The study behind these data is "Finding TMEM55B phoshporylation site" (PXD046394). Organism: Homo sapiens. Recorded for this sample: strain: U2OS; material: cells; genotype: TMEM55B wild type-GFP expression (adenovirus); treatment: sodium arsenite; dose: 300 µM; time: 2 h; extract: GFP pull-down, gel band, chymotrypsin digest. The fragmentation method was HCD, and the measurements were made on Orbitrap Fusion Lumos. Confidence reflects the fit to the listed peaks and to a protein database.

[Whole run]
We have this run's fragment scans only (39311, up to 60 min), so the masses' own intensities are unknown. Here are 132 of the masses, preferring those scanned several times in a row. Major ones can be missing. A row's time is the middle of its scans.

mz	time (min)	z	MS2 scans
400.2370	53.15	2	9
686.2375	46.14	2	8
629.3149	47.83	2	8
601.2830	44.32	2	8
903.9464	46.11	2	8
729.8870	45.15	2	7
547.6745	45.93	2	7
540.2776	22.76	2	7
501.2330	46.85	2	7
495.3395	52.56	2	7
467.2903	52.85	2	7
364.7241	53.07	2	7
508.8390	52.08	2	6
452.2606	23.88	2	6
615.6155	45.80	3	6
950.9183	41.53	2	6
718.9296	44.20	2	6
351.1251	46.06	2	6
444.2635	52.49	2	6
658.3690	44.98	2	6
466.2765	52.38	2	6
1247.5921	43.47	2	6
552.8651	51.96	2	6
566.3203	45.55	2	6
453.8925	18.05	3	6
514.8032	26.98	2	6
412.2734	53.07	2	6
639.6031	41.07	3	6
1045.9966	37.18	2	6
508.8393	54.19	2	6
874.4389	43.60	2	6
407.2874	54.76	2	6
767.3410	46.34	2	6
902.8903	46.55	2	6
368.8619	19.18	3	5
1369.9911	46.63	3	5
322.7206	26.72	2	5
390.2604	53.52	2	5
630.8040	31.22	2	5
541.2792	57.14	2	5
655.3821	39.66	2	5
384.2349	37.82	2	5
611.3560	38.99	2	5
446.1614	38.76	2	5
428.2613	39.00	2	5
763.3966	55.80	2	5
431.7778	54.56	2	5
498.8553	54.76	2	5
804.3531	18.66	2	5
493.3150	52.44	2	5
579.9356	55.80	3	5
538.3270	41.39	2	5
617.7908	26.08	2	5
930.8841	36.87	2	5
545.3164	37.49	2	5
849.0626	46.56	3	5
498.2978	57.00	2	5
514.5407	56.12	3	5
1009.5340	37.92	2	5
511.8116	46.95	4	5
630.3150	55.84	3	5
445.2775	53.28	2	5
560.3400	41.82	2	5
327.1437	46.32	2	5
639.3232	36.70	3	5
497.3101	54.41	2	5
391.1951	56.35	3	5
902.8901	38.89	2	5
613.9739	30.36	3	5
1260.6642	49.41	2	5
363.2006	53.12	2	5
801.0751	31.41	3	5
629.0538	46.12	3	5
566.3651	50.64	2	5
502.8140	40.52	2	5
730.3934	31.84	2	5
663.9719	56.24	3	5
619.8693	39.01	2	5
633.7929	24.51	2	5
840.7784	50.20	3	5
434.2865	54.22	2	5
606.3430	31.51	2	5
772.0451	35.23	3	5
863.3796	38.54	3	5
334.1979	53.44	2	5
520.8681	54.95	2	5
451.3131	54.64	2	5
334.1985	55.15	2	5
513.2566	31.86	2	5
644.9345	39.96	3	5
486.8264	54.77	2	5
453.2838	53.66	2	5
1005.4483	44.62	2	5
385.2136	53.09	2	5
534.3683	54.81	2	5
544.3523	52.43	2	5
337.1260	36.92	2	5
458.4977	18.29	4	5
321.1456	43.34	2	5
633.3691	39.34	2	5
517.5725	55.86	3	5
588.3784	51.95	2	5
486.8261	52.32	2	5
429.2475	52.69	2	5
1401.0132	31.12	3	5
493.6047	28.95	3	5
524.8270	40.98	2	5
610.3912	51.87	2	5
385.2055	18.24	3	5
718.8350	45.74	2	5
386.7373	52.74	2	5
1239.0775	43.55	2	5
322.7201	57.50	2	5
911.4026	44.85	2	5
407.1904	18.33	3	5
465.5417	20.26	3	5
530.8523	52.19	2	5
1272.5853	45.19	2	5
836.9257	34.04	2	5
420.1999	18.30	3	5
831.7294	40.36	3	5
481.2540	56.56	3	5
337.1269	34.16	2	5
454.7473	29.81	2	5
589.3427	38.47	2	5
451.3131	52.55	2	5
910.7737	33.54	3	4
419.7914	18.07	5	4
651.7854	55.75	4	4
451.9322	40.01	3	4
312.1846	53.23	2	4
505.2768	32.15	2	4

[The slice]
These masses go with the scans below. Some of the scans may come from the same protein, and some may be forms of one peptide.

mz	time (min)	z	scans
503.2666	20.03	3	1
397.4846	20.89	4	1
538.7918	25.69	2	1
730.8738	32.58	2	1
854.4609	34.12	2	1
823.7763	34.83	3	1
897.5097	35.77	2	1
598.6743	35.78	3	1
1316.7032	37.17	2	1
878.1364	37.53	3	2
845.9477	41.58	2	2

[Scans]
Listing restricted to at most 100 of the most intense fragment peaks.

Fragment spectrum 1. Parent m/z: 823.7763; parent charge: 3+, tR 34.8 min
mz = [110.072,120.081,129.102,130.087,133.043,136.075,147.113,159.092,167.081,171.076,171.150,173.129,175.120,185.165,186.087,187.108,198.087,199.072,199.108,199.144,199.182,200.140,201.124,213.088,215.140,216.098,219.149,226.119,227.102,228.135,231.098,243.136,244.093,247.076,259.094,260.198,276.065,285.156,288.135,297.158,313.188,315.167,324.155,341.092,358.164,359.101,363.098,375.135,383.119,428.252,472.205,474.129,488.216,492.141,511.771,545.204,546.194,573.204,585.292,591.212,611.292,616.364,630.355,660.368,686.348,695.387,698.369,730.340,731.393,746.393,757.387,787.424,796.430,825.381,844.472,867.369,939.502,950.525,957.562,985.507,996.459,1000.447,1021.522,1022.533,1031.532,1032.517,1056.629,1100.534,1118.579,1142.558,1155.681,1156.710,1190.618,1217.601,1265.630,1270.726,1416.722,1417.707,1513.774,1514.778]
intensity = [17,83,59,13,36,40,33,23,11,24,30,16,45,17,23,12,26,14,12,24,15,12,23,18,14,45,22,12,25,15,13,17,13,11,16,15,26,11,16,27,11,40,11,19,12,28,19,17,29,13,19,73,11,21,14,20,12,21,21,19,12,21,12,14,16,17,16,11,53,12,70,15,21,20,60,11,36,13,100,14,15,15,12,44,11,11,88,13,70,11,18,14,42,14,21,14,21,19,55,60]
Assignment: NTVLLTWKPPEPAPETPFIYR
Probability correct: 99%
From: Obscurin-like protein 1 (OBSL1, O75147)
Identified fragments:
- 120.081: Imm-F
- 136.075: Imm-Y
- 159.092: Imm-W
- 175.120: y1
- 198.087: b2-18
- 199.072: b2-17
- 216.098: b2
- 297.158: b3-18
- 315.167: b3
- 324.155: int. PPE
- 428.252: b4
- 511.771: y8^2+
- 695.387: y5
- 757.387: y13^2+
- 796.430: y6
- 1022.533: y8
- 1190.618: y10
- 1416.722: y12
- 1513.774: y13
- 1514.778: y13 isotope

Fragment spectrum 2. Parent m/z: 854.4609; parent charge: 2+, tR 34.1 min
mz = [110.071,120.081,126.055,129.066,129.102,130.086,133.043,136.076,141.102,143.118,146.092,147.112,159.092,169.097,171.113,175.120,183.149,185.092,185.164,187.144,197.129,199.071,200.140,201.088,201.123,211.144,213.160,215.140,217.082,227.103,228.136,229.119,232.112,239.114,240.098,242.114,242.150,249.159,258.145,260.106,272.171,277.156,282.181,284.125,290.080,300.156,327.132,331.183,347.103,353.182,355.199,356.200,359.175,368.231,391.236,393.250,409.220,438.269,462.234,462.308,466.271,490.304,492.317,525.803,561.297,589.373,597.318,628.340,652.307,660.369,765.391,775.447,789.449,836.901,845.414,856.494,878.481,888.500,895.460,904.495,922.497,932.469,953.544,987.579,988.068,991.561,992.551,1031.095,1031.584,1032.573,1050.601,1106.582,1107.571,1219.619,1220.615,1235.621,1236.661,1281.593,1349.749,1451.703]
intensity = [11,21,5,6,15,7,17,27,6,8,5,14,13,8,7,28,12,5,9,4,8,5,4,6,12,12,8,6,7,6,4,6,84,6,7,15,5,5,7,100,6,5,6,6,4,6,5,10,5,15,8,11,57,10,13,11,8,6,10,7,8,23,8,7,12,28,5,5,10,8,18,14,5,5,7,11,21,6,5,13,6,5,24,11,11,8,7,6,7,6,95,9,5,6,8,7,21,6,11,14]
Assignment: C(cam)VVLGEPPPVVVWEK
Probability correct: 99%
From: Obscurin-like protein 1 (OBSL1, O75147)
Identified fragments:
- 129.102: y1-18
- 130.086: y1-17
- 133.043: a1
- 143.118: int. LG-28
- 147.112: y1
- 159.092: Imm-W
- 171.113: int. LG
- 185.164: int. VL-28
- 197.129: int. PV
- 213.160: int. VL
- 227.103: int. EP
- 232.112: a2
- 258.145: y2-18
- 260.106: b2
- 284.125: int. GEP
- 300.156: int. LGE
- 331.183: a3
- 359.175: b3
- 391.236: int. PPPV
- 393.250: int. PPVV
- 462.234: y3
- 490.304: int. PPPVV
- 492.317: int. PPVVV
- 525.803: y9^2+
- 589.373: int. PPPVVV
- 660.369: y5
- 856.494: y7
- 953.544: y8
- 1050.601: y9
- 1236.661: y11
- 1349.749: y12

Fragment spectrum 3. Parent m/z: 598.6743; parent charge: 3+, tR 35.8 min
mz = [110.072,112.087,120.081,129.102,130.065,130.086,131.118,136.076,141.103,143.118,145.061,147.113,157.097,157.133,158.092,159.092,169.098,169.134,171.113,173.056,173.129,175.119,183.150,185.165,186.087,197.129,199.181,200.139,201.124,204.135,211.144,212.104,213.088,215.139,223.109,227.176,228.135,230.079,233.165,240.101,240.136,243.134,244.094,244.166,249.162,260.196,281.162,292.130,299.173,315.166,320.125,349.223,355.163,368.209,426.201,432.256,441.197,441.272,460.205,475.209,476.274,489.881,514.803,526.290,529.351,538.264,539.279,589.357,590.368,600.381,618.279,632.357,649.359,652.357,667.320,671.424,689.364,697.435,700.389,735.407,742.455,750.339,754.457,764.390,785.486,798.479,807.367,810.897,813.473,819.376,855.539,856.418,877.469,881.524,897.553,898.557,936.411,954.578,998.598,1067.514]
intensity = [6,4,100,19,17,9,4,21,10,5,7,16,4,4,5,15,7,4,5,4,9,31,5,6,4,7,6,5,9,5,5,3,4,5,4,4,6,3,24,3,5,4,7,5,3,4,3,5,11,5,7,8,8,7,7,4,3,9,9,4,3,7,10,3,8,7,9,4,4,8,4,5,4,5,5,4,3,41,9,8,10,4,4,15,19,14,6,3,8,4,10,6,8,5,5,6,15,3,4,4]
Assignment: GSPAADAILTVTPAAAVLR
Probability correct: 90%
From: Protein ELFN1 (ELFN1, P0C7U0)
Identified fragments:
- 112.087: Imm-R-17
- 145.061: b2
- 158.092: y1-17
- 175.119: y1
- 349.223: y7^2+
- 529.351: y5
- 600.381: y6
- 697.435: y7
- 798.479: y8
- 897.553: y9
- 998.598: y10

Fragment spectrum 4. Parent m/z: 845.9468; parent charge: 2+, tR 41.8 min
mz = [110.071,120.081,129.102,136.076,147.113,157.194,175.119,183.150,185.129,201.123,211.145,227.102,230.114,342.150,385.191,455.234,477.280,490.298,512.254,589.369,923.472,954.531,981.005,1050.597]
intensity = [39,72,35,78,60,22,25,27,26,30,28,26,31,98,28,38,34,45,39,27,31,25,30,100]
Assignment: C(pyrocam)VVLGEPPPVVVWEK
Probability correct: 40%
From: Obscurin-like protein 1 (OBSL1, O75147), if the peptide is right
Identified fragments:
- 129.102: y1-18
- 147.113: y1
- 342.150: b3
- 455.234: b4
- 477.280: y8^2+
- 512.254: b5
- 589.369: int. PPPVVV
- 1050.597: y9

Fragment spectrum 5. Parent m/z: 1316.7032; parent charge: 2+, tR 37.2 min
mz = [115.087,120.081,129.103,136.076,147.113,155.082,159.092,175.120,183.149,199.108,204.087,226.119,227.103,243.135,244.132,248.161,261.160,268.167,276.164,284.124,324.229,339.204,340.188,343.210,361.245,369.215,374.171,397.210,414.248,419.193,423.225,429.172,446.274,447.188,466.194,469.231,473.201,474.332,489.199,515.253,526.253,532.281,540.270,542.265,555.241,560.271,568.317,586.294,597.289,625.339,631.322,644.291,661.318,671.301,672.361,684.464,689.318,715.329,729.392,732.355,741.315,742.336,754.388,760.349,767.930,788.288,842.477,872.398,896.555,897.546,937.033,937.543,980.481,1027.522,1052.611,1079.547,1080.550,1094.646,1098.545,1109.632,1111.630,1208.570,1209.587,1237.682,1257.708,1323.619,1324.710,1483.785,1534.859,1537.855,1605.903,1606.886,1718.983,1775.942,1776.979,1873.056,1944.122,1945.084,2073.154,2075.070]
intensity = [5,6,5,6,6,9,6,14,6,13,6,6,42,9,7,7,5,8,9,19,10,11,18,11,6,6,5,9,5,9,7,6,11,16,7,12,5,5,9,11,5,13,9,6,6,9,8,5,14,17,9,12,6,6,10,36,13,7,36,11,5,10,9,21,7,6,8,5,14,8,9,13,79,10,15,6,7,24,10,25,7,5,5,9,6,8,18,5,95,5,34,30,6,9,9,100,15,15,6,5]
Assignment: YGPELEAPGLAPLSQGPLLGPEAVTR
Probability correct: 99%
From: Protein ELFN1 (ELFN1, P0C7U0)
Identified fragments:
- 136.076: Imm-Y
- 155.082: int. GP
- 175.120: y1
- 199.108: int. PE-28
- 226.119: int. APG
- 227.103: int. PE
- 268.167: int. PGL
- 276.164: y2
- 284.124: int. GPE
- 324.229: int. PLL
- 339.204: int. APGL
- 340.188: int. PEL
- 369.215: int. APLS
- 397.210: int. GPEL
- 419.193: a4
- 429.172: b4-18
- 446.274: y4
- 447.188: b4
- 469.231: int. PELE
- 532.281: a5
- 540.270: int. PELEA
- 542.265: b5-18
- 560.271: b5
- 661.318: a6
- 671.301: b6-18
- 672.361: y6
- 689.318: b6
- 729.392: y7
- 732.355: a7
- 742.336: b7-18
- 760.349: b7
- 767.930: y15^2+
- 842.477: y8
- 937.033: y19^2+
- 937.543: y9-18
- 1027.522: b10
- 1052.611: y10
- 1080.550: b11-18
- 1098.545: b11
- 1109.632: y11
- 1237.682: y12
- 1324.710: y13
- 1534.859: y15
- 1605.903: y16
- 1718.983: y17
- 1873.056: y19
- 1944.122: y20
- 2073.154: y21
Likely co-fragmented peptide: ELDSGAEGLMEQNYPTPDPLLLTK/2 at m/z 1316.15, with y1 147.113, b2 243.135, y2 248.161, y3 361.245, y4 474.332, y6 684.464, b9 872.398, y10 1094.646, y11 1257.708

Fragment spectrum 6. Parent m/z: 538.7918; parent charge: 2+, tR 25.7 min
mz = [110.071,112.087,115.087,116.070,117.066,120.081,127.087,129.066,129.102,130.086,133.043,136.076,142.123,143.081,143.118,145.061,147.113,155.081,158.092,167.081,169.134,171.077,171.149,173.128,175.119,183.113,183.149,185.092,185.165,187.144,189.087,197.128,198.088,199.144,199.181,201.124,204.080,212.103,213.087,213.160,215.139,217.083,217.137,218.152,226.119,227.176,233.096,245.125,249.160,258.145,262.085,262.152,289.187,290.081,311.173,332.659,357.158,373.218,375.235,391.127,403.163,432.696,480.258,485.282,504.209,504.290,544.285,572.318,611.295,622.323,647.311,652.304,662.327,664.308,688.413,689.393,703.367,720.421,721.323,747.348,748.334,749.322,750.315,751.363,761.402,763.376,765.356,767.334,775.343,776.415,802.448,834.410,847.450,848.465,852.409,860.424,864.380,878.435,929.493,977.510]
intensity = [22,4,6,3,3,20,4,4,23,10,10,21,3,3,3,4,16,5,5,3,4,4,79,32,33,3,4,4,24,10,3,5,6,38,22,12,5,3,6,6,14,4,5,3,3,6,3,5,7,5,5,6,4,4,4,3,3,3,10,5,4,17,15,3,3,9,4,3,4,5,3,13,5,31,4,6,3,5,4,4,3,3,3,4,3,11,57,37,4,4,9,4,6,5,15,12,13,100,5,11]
Assignment: VVLTC(cam)ELSR
Probability correct: 99%
From: Obscurin-like protein 1 (OBSL1, O75147)
Identified fragments:
- 112.087: Imm-R-17
- 133.043: Imm-C(cam)
- 158.092: y1-17
- 171.149: a2
- 175.119: y1
- 199.144: b2
- 245.125: y2-17
- 262.152: y2
- 332.659: y5^2+
- 375.235: y3
- 391.127: int. TC(cam)E
- 403.163: int. C(cam)EL
- 480.258: y8-18^2+
- 504.209: int. LTC(cam)E
- 664.308: y5
- 747.348: y6-18
- 748.334: y6-17
- 765.356: y6
- 860.424: y7-18
- 878.435: y7
- 977.510: y8

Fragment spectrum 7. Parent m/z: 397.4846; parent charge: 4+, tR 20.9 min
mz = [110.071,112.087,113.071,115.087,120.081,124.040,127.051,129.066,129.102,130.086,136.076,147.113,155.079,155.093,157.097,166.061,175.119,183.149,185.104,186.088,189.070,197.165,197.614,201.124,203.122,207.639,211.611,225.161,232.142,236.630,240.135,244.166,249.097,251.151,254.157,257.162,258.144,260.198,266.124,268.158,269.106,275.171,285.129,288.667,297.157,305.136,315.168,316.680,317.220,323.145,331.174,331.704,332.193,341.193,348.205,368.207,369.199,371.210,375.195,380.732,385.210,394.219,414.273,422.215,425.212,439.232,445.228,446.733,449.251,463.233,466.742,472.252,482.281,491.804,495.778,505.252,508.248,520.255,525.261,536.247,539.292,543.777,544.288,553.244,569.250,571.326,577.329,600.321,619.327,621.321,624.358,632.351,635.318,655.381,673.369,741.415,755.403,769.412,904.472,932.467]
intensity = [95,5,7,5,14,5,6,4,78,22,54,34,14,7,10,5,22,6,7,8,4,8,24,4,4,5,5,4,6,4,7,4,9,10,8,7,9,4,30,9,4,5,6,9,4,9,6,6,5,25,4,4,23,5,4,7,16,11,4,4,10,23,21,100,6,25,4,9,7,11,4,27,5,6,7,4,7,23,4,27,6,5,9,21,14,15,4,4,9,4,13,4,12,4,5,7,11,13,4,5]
Assignment: KLPSRPPPHYPGIK
Probability correct: 90%
From: Dysferlin (DYSF, O75923)
Identified fragments:
- 110.071: Imm-H
- 112.087: Imm-R-17
- 129.102: y1-18
- 130.086: y1-17
- 136.076: Imm-Y
- 147.113: y1
- 207.639: y4^2+
- 225.161: b2-17
- 260.198: y2
- 317.220: y3
- 331.704: b6-17^2+
- 341.193: int. PSR
- 414.273: y4
- 449.251: y12^3+
- 577.329: y5
- 632.351: int. PSRPPP
- 673.369: y12^2+

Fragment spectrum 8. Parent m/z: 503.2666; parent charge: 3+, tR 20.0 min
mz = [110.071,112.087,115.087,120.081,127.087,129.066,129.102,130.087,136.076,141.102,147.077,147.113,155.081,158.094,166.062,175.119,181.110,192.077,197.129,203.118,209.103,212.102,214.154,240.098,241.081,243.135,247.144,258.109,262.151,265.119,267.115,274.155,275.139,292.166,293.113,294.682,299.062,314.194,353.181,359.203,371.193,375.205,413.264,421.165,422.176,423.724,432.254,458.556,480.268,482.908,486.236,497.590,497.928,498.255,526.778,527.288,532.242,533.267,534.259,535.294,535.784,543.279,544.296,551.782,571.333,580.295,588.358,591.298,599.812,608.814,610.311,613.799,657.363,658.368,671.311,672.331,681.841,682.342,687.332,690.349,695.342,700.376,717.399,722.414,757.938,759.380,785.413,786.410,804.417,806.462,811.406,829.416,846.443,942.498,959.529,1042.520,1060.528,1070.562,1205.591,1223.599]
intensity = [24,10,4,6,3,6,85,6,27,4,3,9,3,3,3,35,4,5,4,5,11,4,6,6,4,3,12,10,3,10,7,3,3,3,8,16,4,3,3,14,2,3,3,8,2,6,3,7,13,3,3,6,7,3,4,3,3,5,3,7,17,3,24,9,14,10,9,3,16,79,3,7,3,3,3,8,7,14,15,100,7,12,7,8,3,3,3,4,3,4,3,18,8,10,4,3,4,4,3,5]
Assignment: KYEQIEEGTVRR
Probability correct: 99%
From: Obscurin-like protein 1 (OBSL1, O75147)
Identified fragments:
- 112.087: Imm-R-17
- 136.076: Imm-Y
- 158.094: y1-17
- 175.119: y1
- 240.098: int. EQ-18
- 243.135: int. IE
- 258.109: int. EQ
- 265.119: int. YE-28
- 274.155: b2-18
- 275.139: b4^2+
- 292.166: b2
- 293.113: int. YE
- 294.682: y5^2+
- 314.194: y2-17
- 353.181: int. EQI-18
- 359.203: y6^2+
- 371.193: int. EQI
- 413.264: y3-17
- 423.724: y7^2+
- 480.268: y8^2+
- 497.590: parent-17^3+
- 497.928: parent-17^3+ isotope
- 532.242: b4-17
- 534.259: int. YEQI
- 535.294: y9-18^2+
- 535.784: y9-17^2+
- 544.296: y9^2+
- 571.333: y5-17
- 588.358: y5
- 599.812: y10-18^2+
- 608.814: y10^2+
- 681.841: y11-17^2+
- 690.349: y11^2+
- 700.376: y6-17
- 717.399: y6
- 829.416: y7-17
- 846.443: y7
- 942.498: y8-17
- 959.529: y8
- 1070.562: y9-17

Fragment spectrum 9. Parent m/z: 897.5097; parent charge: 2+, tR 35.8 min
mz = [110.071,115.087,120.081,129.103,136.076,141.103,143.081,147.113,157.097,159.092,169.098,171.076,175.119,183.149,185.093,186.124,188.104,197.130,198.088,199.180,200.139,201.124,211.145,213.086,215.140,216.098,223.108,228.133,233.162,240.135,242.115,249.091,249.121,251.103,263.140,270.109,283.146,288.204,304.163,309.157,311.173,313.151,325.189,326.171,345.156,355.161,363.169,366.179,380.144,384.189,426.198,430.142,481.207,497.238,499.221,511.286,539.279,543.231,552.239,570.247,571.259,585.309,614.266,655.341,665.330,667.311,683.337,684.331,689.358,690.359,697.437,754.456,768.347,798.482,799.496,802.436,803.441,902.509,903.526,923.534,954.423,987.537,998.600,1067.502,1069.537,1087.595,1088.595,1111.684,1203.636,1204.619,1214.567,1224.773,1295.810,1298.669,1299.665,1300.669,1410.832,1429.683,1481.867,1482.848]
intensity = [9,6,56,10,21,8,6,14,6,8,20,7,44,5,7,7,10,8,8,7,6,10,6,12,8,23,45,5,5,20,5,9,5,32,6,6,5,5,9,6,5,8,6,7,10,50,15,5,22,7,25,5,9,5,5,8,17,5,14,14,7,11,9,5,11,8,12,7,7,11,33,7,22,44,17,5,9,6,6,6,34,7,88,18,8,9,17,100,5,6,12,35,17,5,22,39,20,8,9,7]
Same neutral mass as scan 3, at another charge and at about the same time. Recurring here: scan 3's y1, y7, y8 and y10.
Assignment: GSPAADAILTVTPAAAVLR
Probability correct: 99%
From: Protein ELFN1 (ELFN1, P0C7U0)
Identified fragments:
- 175.119: y1
- 240.135: int. PAA
- 242.115: b3
- 288.204: y2
- 311.173: int. PAAA
- 313.151: b4
- 355.161: int. PAAD
- 366.179: b5-18
- 384.189: b5
- 426.198: int. PAADA
- 481.207: b6-18
- 499.221: b6
- 539.279: int. PAADAI
- 552.239: b7-18
- 570.247: b7
- 655.341: a8
- 665.330: b8-18
- 683.337: b8
- 697.437: y7
- 798.482: y8
- 998.600: y10
- 1111.684: y11
- 1224.773: y12
- 1295.810: y13
- 1410.832: y14
- 1481.867: y15

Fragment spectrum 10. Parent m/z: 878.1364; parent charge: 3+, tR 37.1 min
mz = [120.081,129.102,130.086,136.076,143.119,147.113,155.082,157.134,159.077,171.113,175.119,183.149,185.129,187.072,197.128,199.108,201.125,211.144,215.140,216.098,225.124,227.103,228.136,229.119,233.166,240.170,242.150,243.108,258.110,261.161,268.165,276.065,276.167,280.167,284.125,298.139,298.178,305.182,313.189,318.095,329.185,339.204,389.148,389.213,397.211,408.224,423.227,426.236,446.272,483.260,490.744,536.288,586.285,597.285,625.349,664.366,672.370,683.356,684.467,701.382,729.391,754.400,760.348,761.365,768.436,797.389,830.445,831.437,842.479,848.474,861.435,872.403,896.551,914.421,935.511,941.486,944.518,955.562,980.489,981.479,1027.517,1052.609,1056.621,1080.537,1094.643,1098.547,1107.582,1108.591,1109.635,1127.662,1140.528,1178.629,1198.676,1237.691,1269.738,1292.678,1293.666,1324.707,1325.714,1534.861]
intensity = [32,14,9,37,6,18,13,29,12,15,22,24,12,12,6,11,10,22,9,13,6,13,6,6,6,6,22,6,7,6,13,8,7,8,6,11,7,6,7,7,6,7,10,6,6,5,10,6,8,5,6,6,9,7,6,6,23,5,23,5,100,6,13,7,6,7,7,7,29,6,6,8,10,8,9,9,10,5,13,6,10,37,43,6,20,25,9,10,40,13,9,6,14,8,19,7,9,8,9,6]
The same neutral mass as scan 5, at another charge and at about the same time. The peaks in common include that scan's y6, y7, y8, y10, y11, y12, y13 and y15.
Assignment: YGPELEAPGLAPLSQGPLLGPEAVTR
Probability correct: 99%
From: Protein ELFN1 (ELFN1, P0C7U0)
Identified fragments:
- 136.076: Imm-Y
- 175.119: y1
- 242.150: int. GLA
- 268.165: int. PGL
- 276.167: y2
- 280.167: int. PLS-18
- 284.125: int. GPE
- 298.139: int. EAP
- 298.178: int. PLS
- 339.204: int. APGL
- 397.211: int. GPEL
- 426.236: int. PLSQ
- 446.272: y4
- 483.260: int. PLSQG
- 672.370: y6
- 729.391: y7
- 760.348: b7
- 842.479: y8
- 914.421: b9
- 955.562: y9
- 1027.517: b10
- 1052.609: y10
- 1080.537: b11-18
- 1098.547: b11
- 1109.635: y11
- 1237.691: y12
- 1324.707: y13
- 1325.714: y13 isotope
- 1534.861: y15
Likely co-fragmented peptide: DC(cam)LVAAAPYGGPIALLR/2 at m/z 878.98, with b2 276.065, b3 389.148, y10 1056.621, y11 1127.662, y13 1269.738

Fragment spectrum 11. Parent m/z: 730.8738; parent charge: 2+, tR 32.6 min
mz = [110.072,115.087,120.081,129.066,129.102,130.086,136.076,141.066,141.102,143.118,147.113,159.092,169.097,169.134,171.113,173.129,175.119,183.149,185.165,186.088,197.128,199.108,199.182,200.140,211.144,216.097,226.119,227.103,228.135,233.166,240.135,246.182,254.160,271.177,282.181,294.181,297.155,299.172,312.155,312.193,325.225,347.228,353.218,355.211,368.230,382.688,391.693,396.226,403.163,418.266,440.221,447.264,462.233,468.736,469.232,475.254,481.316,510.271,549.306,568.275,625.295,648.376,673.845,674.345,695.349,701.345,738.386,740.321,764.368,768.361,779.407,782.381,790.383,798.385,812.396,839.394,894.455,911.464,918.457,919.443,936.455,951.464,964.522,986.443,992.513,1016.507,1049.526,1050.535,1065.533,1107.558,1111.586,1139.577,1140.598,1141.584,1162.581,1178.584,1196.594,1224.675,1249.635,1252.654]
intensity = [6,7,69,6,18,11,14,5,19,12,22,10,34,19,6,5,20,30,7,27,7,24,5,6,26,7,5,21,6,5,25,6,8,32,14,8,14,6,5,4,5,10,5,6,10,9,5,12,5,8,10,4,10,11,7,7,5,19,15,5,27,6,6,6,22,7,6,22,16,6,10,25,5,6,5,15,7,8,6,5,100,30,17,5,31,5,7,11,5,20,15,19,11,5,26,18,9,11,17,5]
Assignment: AGGLPEPTLYWEK
Probability correct: 99%
From: Obscurin-like protein 1 (OBSL1, O75147)
Identified fragments:
- 129.066: b2
- 129.102: y1-18
- 130.086: y1-17
- 136.076: Imm-Y
- 147.113: y1
- 159.092: Imm-W
- 186.088: b3
- 271.177: a4
- 299.172: b4
- 368.230: a5
- 396.226: b5
- 462.233: y3
- 468.736: y7^2+
- 625.295: y4
- 695.349: y12^2+
- 738.386: y5
- 918.457: y7-18
- 919.443: y7-17
- 1065.533: y8
- 1162.581: y9

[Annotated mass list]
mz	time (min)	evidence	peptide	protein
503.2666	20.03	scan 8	KYEQIEEGTVRR	OBSL1
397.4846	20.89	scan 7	KLPSRPPPHYPGIK	DYSF
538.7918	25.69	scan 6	VVLTC(cam)ELSR	OBSL1
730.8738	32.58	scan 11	AGGLPEPTLYWEK	OBSL1
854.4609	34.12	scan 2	C(cam)VVLGEPPPVVVWEK	OBSL1
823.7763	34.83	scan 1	NTVLLTWKPPEPAPETPFIYR	OBSL1
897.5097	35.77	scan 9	GSPAADAILTVTPAAAVLR	ELFN1
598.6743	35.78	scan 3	GSPAADAILTVTPAAAVLR	ELFN1
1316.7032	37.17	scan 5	YGPELEAPGLAPLSQGPLLGPEAVTR	ELFN1
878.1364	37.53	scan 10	YGPELEAPGLAPLSQGPLLGPEAVTR	ELFN1
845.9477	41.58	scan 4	C(pyrocam)VVLGEPPPVVVWEK (only a guess)	OBSL1, if the peptide is right

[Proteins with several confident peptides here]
- Scans 1, 2, 6, 8 and 11: 5 peptides of Obscurin-like protein 1 (OBSL1, O75147). These scans cover residues 33-47, 151-163, 385-396, 532-552 and 734-742 of its 1896 residues. Scan 4 may belong here too.
- Scans 3, 5, 9 and 10: 2 peptides of Protein ELFN1 (ELFN1, P0C7U0). These scans cover residues 471-496 and 673-691 of its 828 residues.